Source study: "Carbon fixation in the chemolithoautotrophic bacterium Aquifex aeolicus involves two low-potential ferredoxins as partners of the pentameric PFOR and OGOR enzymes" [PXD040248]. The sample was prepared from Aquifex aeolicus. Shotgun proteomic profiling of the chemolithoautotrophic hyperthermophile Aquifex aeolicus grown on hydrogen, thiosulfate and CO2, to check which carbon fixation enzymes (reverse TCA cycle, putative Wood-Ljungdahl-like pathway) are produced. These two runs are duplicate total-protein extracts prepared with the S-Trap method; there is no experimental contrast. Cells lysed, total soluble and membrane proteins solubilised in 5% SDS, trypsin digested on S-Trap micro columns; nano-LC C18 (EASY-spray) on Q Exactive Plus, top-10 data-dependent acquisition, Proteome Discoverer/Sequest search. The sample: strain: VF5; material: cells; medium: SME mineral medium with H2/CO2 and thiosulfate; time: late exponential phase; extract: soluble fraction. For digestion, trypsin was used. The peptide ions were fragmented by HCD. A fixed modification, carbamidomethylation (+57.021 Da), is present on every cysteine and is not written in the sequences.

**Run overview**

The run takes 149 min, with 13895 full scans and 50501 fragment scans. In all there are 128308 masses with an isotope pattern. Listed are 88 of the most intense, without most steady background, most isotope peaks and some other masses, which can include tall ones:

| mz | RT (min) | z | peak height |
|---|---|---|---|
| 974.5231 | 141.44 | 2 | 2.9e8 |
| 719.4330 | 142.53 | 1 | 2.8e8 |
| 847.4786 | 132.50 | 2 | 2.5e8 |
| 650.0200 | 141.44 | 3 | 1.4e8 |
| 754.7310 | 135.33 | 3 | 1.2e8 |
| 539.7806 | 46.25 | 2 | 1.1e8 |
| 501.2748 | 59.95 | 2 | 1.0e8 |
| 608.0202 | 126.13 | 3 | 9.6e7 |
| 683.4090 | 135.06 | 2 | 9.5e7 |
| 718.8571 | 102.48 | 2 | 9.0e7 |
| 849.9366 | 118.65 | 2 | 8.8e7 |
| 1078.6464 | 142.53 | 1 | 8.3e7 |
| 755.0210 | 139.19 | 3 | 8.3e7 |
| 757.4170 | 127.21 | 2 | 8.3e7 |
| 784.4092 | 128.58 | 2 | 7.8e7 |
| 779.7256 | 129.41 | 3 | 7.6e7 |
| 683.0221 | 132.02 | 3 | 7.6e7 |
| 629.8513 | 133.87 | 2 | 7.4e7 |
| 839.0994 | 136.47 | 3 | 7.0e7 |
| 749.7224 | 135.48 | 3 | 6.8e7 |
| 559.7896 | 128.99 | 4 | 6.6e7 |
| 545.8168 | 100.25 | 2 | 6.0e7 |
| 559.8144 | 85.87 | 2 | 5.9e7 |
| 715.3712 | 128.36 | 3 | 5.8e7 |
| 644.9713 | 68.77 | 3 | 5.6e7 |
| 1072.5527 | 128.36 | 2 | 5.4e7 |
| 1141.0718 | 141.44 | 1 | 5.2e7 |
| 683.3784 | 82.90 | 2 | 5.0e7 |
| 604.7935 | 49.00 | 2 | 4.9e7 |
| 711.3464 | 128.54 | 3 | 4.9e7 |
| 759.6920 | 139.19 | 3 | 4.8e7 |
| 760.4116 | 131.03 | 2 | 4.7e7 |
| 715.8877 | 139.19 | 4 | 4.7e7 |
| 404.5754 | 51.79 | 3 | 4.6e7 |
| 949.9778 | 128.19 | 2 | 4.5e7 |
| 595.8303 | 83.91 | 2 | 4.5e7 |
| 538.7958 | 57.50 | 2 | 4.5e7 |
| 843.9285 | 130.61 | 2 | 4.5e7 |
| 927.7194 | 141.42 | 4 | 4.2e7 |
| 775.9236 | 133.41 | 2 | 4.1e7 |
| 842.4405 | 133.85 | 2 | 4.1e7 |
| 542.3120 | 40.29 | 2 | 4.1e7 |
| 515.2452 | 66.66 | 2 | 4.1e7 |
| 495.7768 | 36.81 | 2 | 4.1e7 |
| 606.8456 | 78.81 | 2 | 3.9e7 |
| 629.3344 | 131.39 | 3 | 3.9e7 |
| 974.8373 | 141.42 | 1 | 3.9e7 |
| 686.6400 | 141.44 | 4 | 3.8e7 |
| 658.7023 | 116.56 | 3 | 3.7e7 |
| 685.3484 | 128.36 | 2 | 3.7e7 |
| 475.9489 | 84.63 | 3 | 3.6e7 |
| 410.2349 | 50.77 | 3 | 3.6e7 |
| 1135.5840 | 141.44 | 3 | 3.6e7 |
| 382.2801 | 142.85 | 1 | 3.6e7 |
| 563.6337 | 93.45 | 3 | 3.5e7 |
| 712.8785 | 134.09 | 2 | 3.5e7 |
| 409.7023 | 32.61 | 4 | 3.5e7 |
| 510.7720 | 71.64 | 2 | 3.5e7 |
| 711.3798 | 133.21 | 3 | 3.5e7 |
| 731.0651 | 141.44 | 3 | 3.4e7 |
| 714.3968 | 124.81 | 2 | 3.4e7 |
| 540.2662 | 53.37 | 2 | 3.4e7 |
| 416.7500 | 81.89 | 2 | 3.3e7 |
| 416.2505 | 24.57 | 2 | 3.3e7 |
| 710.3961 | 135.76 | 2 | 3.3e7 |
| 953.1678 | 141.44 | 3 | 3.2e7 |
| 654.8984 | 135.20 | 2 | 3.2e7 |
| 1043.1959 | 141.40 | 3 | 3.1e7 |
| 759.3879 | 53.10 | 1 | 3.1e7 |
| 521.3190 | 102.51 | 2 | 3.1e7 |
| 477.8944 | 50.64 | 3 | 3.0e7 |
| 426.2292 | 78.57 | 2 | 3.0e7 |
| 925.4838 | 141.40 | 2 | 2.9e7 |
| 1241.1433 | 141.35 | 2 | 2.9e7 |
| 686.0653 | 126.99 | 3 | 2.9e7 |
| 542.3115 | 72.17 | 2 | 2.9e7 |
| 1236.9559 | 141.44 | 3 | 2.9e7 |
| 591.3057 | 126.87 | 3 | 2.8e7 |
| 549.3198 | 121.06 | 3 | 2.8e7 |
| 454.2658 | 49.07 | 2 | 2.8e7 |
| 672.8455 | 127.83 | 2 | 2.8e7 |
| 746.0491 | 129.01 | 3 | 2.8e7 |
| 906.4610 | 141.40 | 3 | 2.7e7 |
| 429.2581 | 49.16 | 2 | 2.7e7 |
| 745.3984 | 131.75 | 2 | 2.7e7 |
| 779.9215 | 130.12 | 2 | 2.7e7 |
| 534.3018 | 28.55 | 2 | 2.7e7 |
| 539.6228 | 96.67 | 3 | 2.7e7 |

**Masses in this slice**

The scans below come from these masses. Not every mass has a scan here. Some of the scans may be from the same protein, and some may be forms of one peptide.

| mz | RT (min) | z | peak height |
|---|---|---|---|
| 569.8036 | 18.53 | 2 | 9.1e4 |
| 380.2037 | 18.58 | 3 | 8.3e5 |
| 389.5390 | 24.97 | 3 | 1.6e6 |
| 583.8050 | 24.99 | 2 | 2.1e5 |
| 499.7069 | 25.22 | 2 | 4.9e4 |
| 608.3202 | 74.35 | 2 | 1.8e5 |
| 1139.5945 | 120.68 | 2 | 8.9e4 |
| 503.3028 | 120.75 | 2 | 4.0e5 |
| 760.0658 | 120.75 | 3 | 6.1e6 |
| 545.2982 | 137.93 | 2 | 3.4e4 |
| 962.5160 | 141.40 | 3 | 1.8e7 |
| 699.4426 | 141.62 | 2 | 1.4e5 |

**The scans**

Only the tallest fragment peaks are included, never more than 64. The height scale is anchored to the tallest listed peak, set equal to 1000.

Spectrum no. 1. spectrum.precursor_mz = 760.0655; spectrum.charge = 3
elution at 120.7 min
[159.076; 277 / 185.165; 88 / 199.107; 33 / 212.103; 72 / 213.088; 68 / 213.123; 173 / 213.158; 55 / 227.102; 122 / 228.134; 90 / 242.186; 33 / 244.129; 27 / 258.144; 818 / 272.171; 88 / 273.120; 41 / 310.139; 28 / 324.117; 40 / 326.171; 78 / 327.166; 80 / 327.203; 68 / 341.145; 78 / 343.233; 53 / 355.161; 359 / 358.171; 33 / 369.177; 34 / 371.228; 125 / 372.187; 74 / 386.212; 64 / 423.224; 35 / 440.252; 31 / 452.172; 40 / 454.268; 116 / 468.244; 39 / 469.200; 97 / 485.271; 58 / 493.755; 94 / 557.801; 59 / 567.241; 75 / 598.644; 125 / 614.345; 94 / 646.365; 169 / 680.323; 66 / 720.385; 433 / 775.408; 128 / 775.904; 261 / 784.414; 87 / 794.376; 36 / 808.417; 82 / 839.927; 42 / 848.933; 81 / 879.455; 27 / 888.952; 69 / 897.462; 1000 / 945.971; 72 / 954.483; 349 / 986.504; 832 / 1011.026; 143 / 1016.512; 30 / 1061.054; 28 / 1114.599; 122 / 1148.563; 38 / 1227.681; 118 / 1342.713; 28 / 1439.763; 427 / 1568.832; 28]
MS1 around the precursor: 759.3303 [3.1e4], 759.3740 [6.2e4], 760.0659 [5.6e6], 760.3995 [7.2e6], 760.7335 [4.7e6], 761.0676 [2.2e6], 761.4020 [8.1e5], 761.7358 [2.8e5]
Putative peptide: SAVINPEQPDLKPQDFINPR (0.99)
Source protein: DNA-directed RNA polymerase subunit beta (rpoB, O67762)
Ion assignments: y2 = 272.171 | y3 = 386.212 | y5 = 646.365 | y8 = 986.504 | y8++ = 493.755 | y9 = 1114.599 | y9++ = 557.801 | y10 = 1227.681 | y10++ = 614.345 | y11 = 1342.713 | y12 = 1439.763 | y12++ = 720.385 | y13++ = 784.414 | y14++ = 848.933 | y15++ = 897.462 | y16++ = 954.483 | y17++ = 1011.026 | b2 = 159.076 | b3 = 258.144 | b4 = 371.228 | b5 = 485.271 | y13-H2O++ = 775.408 | y13-NH3++ = 775.904 | y14-H2O++ = 839.927 | y15-NH3++ = 888.952 | y16-NH3++ = 945.971 | b5-NH3 = 468.244 | a4 = 343.233 | internal VI-CO = 185.165 | internal PE-CO = 199.107 | internal NP = 212.103 | internal PD = 213.088 | internal VI = 213.158 | internal PE = 227.102 | internal IN = 228.134 | internal LK = 242.186 | internal PDL = 326.171 | internal VIN = 327.203 | internal NPE = 341.145 | internal PEQ = 355.161 | internal PDLK = 454.268 | internal NPEQ = 469.200 | internal PEQPD = 567.241 | internal PEQPDL = 680.323

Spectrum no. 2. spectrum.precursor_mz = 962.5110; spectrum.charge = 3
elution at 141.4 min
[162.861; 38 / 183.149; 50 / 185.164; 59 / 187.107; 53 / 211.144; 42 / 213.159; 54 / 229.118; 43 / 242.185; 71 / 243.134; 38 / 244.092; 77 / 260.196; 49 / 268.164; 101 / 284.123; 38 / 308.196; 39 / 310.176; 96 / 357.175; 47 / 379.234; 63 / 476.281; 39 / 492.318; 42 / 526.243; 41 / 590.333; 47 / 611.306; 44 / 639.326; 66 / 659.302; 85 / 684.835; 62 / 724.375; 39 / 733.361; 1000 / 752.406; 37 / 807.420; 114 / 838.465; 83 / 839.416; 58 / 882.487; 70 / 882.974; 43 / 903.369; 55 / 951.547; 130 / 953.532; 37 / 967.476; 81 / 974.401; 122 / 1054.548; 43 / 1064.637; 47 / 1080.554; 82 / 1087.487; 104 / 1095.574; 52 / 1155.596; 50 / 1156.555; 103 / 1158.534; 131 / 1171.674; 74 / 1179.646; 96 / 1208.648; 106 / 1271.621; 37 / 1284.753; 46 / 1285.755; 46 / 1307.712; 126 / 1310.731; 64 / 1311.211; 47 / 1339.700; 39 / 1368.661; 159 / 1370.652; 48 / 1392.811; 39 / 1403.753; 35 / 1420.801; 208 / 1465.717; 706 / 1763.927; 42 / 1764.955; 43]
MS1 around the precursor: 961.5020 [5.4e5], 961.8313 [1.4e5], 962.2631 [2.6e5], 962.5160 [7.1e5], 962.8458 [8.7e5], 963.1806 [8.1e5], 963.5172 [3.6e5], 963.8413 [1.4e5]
Putative peptide: VLKPADVDLLDQLPPLALAEDYGEYK (0.99)
Source protein: DNA-directed RNA polymerase subunit beta (rpoB, O67762)
Ion assignments: y2 = 310.176 | y5 = 659.302 | y7 = 903.369 | y8 = 974.401 | y9 = 1087.487 | y10 = 1158.534 | y11 = 1271.621 | y12 = 1368.661 | y12++ = 684.835 | y13 = 1465.717 | y13++ = 733.361 | b2 = 213.159 | b8 = 838.465 | b9 = 951.547 | b9++ = 476.281 | b10 = 1064.637 | b11 = 1179.646 | b11++ = 590.333 | b12 = 1307.712 | b13 = 1420.801 | b4-NH3++ = 211.144 | b5-NH3 = 492.318 | a2 = 185.164 | a13 = 1392.811 | internal DL = 229.118 | internal LK = 242.185 | internal DQ = 244.092 | internal PAD = 284.123 | internal LPP = 308.196 | internal LDQ = 357.175 | internal PPLA = 379.234 | internal PADVDL = 611.306

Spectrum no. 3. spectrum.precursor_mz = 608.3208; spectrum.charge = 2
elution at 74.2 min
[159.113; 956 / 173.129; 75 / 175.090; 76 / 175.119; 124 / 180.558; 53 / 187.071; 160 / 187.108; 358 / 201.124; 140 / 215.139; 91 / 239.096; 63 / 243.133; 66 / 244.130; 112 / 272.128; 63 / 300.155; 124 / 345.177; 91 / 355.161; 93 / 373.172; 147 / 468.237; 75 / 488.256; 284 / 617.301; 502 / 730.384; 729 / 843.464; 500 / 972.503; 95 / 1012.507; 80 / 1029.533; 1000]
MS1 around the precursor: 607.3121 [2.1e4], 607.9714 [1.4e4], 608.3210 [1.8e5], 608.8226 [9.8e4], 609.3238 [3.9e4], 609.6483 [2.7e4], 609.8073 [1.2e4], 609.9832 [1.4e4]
Putative peptide: SVGELLENQAR (0.99)
Source protein: DNA-directed RNA polymerase subunit beta (rpoB, O67762)
Ion assignments: y1 = 175.119 | y4 = 488.256 | y5 = 617.301 | y6 = 730.384 | y7 = 843.464 | y8 = 972.503 | y9 = 1029.533 | b2 = 187.108 | b3 = 244.130 | b4 = 373.172 | y9-NH3 = 1012.507 | b4-H2O = 355.161 | a2 = 159.113 | a4 = 345.177 | internal GE = 187.071 | internal EL-CO = 215.139 | internal EL = 243.133 | internal GEL = 300.155

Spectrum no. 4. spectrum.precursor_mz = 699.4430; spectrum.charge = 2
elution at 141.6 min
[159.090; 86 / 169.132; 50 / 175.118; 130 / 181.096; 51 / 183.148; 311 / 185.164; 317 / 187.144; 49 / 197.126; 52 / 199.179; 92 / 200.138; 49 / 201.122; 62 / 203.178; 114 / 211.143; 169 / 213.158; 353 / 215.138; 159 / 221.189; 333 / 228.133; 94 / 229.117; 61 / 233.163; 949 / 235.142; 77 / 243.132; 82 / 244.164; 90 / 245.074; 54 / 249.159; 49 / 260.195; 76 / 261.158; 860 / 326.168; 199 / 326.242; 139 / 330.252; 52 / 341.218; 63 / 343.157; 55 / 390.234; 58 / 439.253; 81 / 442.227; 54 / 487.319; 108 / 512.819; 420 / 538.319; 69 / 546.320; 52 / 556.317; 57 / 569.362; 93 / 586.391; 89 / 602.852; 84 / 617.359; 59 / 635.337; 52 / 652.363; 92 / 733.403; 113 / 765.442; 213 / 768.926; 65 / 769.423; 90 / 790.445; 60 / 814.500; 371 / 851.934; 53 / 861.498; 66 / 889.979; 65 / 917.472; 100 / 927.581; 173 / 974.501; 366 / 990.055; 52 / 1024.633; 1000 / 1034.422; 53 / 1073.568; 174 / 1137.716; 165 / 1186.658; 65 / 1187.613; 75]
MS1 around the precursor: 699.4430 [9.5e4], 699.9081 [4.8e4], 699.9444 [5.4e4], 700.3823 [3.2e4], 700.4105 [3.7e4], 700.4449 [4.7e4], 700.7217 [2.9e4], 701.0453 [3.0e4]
Putative peptide: FILPIDLVNILK (0.99)
Source protein: DNA-directed RNA polymerase subunit beta (rpoB, O67762)
Ion assignments: y2 = 260.195 | y4 = 487.319 | y5 = 586.391 | y7 = 814.500 | y8 = 927.581 | y9 = 1024.633 | y9++ = 512.819 | y10 = 1137.716 | y10++ = 569.362 | b2 = 261.158 | a2 = 233.163 | internal LP-CO = 183.148 | internal LV-CO = 185.164 | internal NI-CO = 200.138 | internal ID-CO = 201.122 | internal LP = 211.143 | internal LV = 213.158 | internal NI = 228.133 | internal ID = 229.117 | internal PID = 326.168 | internal NIL = 341.218 | internal LPID = 439.253 | internal DLVN = 442.227 | internal PIDLV = 538.319 | internal PIDLVN = 652.363

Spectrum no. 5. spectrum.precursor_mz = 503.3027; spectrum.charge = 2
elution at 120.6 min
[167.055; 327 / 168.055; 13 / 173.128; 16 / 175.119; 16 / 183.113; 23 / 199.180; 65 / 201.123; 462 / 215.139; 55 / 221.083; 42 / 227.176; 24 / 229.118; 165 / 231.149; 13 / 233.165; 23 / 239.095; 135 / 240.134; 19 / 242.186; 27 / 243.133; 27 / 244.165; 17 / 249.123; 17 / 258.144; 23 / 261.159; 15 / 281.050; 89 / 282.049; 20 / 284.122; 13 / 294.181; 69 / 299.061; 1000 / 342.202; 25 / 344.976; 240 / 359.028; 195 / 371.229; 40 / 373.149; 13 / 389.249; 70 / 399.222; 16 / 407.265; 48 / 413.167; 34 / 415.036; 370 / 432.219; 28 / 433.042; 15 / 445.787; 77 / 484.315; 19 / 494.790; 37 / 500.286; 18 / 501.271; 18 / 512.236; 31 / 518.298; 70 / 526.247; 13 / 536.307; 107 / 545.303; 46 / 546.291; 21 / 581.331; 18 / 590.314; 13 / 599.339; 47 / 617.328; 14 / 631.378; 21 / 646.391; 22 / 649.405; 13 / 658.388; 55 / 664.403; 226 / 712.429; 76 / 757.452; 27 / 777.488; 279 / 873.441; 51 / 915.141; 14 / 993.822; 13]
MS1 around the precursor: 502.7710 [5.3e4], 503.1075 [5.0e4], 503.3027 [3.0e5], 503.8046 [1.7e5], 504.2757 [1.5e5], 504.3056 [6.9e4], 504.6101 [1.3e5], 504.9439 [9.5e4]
Putative peptide: DLLKELFK (0.99)
Source protein: DNA-directed RNA polymerase subunit beta (rpoB, O67762)
Ion assignments: y2 = 294.181 | y3 = 407.265 | y4 = 536.307 | y5 = 664.403 | y6 = 777.488 | y6++ = 389.249 | y7++ = 445.787 | b2 = 229.118 | b3 = 342.202 | b5 = 599.339 | b6 = 712.429 | y4-H2O = 518.298 | y5-H2O = 646.391 | b5-H2O = 581.331 | a2 = 201.123 | precursor-NH3++ = 494.790 | internal LKE = 371.229 | internal LLKE = 484.315
Looks chimeric with: EIPDAEVVLIEQR (3+), giving y1 = 175.119 | b2 = 243.133 | y3 = 432.219 | b5 = 526.247 | y4 = 545.303 | y5 = 658.388 | y6 = 757.452

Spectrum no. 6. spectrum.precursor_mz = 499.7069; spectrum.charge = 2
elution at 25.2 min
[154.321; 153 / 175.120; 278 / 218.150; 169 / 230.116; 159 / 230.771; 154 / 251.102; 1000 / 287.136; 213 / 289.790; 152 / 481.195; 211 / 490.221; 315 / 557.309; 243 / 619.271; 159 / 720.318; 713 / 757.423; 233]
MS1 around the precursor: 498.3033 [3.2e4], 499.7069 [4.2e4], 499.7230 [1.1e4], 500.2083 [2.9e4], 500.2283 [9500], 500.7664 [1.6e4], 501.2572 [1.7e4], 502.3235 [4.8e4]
Putative peptide: DYTEDEAR (0.99)
Source protein: DNA-directed RNA polymerase subunit beta (rpoB, O67762)
Ion assignments: y1 = 175.120 | y4 = 490.221 | y5 = 619.271 | y6 = 720.318 | a2 = 251.102

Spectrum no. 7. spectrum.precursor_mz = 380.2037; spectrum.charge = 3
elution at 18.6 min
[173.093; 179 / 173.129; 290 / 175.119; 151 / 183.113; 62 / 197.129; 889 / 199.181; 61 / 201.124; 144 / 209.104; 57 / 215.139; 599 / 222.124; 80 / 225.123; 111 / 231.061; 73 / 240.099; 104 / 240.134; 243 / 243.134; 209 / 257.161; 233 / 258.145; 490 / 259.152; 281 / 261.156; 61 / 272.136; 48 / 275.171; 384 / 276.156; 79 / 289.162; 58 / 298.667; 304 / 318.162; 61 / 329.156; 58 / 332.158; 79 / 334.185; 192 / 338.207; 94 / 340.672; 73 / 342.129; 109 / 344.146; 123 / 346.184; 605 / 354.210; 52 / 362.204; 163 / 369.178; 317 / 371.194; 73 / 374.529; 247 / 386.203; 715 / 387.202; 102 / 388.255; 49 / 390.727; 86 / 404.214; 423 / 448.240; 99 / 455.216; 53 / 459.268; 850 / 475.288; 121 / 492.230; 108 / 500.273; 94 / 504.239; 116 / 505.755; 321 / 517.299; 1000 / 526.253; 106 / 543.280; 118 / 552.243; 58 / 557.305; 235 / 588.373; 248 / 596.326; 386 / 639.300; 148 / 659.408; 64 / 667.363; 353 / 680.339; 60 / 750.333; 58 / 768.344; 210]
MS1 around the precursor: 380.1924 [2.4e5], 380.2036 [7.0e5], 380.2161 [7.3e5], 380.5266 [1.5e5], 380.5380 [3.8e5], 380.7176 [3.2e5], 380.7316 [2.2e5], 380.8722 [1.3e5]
Putative peptide: KDDIAHLGNR (0.99)
Source protein: DNA-directed RNA polymerase subunit beta (rpoB, O67762)
Ion assignments: y1 = 175.119 | y2 = 289.162 | y3 = 346.184 | y4 = 459.268 | y5 = 596.326 | y5++ = 298.667 | y6 = 667.363 | y6++ = 334.185 | y7++ = 390.727 | y8++ = 448.240 | y9++ = 505.755 | b5 = 543.280 | b6 = 680.339 | b6++ = 340.672 | y2-NH3 = 272.136 | y3-NH3 = 329.156 | b3-NH3 = 342.129 | b4-NH3 = 455.216 | b5-NH3 = 526.253 | b6-NH3++ = 332.158 | precursor-NH3+++ = 374.529 | internal DDI = 344.146

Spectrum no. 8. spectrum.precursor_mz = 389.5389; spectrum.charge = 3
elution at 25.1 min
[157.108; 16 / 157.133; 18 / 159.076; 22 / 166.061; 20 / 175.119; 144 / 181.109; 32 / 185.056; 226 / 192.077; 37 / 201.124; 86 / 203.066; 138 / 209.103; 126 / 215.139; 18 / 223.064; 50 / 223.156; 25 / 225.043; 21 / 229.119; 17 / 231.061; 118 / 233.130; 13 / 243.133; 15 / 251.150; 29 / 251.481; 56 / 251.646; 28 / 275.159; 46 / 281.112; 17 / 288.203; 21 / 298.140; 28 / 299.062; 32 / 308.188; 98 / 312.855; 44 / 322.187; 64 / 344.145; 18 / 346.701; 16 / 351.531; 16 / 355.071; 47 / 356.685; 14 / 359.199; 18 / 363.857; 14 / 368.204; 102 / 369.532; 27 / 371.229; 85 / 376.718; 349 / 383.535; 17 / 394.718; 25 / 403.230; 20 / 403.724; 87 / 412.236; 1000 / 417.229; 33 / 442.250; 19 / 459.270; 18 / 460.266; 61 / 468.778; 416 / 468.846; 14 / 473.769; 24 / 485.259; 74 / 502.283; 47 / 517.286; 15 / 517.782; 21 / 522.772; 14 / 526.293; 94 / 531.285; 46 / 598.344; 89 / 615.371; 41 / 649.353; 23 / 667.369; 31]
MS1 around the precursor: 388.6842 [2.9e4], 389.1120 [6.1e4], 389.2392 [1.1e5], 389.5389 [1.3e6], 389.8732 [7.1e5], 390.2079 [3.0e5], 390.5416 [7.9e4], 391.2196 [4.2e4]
Putative peptide: DDIAHLGNRR (0.99)
Source protein: DNA-directed RNA polymerase subunit beta (rpoB, O67762)
Ion assignments: y1 = 175.119 | y4 = 502.283 | y4++ = 251.646 | y5 = 615.371 | y5++ = 308.188 | y6++ = 376.718 | y7++ = 412.236 | y7+++ = 275.159 | y8++ = 468.778 | y8+++ = 312.855 | y9++ = 526.293 | b2 = 231.061 | b3 = 344.145 | y1-H2O = 157.108 | y4-NH3 = 485.259 | y4-NH3++ = 243.133 | y5-NH3 = 598.344 | y6-NH3++ = 368.204 | y7-NH3++ = 403.724 | y8-NH3++ = 460.266 | y9-H2O++ = 517.286 | y9-NH3++ = 517.782 | a2 = 203.066 | precursor-H2O+++ = 383.535 | internal AH-CO = 181.109 | internal DI-CO = 201.124 | internal AH = 209.103 | internal HL-CO = 223.156 | internal DI = 229.119 | internal HL = 251.150 | internal IAH = 322.187

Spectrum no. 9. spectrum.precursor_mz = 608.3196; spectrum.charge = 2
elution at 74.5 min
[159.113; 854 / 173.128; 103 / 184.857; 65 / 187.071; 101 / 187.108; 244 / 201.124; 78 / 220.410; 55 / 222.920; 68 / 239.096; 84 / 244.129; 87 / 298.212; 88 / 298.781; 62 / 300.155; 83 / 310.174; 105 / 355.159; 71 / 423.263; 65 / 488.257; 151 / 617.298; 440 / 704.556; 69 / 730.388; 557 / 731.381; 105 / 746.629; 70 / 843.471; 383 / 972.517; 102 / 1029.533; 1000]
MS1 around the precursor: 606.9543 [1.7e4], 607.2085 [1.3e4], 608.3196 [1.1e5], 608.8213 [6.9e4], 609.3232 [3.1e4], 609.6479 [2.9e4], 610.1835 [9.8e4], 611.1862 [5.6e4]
The same precursor as scan 3 and at about the same time. The peaks in common include scan 3's b2, b3, y4, y5, y6, y7, y8 and y9.
Putative peptide: SVGELLENQAR (0.99)
Source protein: DNA-directed RNA polymerase subunit beta (rpoB, O67762)
Ion assignments: y4 = 488.257 | y5 = 617.298 | y6 = 730.388 | y7 = 843.471 | y8 = 972.517 | y9 = 1029.533 | b2 = 187.108 | b3 = 244.129 | b4-H2O = 355.159 | a2 = 159.113 | internal GE = 187.071 | internal GEL = 300.155

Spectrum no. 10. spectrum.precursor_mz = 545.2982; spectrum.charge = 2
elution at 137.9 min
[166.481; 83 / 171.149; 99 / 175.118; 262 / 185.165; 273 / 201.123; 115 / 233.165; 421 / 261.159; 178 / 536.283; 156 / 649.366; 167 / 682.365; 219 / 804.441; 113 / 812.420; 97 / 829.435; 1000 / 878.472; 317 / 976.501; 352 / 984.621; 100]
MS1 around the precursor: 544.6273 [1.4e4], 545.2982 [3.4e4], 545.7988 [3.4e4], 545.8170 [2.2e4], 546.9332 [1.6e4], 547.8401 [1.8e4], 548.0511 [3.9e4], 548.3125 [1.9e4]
Putative peptide: IFFNVFFR (0.99)
Source protein: DNA-directed RNA polymerase subunit beta (rpoB, O67762)
Ion assignments: y1 = 175.118 | y5 = 682.365 | y6 = 829.435 | y7 = 976.501 | b2 = 261.159 | a2 = 233.165

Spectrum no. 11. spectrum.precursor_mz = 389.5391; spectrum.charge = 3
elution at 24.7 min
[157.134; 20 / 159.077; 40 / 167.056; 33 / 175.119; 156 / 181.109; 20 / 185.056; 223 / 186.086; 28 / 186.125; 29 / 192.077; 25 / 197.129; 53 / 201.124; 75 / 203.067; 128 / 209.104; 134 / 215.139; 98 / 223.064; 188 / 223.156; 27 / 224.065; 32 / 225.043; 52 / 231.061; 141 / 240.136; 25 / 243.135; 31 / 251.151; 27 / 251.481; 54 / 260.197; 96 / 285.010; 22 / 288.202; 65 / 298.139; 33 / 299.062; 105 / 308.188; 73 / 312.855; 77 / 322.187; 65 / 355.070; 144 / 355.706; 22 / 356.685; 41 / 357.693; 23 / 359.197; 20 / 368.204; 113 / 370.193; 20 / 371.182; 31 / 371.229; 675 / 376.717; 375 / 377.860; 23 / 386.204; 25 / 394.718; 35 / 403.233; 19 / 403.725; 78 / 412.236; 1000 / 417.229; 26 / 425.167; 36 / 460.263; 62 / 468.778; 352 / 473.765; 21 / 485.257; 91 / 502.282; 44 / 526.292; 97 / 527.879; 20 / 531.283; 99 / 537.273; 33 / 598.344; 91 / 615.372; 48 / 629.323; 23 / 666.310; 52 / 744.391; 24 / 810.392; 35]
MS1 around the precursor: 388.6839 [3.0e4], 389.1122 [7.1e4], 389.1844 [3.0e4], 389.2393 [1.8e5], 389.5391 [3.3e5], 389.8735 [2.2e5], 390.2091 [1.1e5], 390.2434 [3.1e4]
Same precursor as scan 8 and at about the same time. The peaks in common include scan 8's y4, y5, y5++, y6++, y7++, y8++, y8+++ and y9++.
Putative peptide: DDIAHLGNRR (0.99)
Source protein: DNA-directed RNA polymerase subunit beta (rpoB, O67762)
Ion assignments: y1 = 175.119 | y4 = 502.282 | y5 = 615.372 | y5++ = 308.188 | y6++ = 376.717 | y7++ = 412.236 | y8++ = 468.778 | y8+++ = 312.855 | y9++ = 526.292 | b2 = 231.061 | y4-NH3 = 485.257 | y4-NH3++ = 243.135 | y5-NH3 = 598.344 | y6-NH3++ = 368.204 | y7-NH3++ = 403.725 | y8-NH3++ = 460.263 | a2 = 203.067 | internal AH-CO = 181.109 | internal AH = 209.104 | internal HL-CO = 223.156 | internal HL = 251.151 | internal IAH = 322.187

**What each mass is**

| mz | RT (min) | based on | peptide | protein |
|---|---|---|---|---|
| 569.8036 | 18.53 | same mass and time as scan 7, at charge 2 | KDDIAHLGNR | rpoB |
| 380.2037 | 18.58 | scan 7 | KDDIAHLGNR | rpoB |
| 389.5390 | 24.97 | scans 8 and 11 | DDIAHLGNRR | rpoB |
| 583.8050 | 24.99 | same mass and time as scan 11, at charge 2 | DDIAHLGNRR | rpoB |
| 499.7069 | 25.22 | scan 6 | DYTEDEAR | rpoB |
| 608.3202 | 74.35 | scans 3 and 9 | SVGELLENQAR | rpoB |
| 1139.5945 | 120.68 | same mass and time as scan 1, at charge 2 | SAVINPEQPDLKPQDFINPR | rpoB |
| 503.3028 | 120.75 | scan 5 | DLLKELFK | rpoB |
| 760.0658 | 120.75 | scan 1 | SAVINPEQPDLKPQDFINPR | rpoB |
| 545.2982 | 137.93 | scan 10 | IFFNVFFR | rpoB |
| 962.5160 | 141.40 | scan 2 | VLKPADVDLLDQLPPLALAEDYGEYK | rpoB |
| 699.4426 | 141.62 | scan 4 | FILPIDLVNILK | rpoB |

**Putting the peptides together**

- Scans 1, 2, 3, 4, 5, 6, 7, 8, 9, 10 and 11: 9 peptides of DNA-directed RNA polymerase subunit beta (rpoB, O67762). These scans cover residues 410-417, 442-467, 475-482, 491-510, 522-532, 535-545 and 559-578 of its 1468 residues.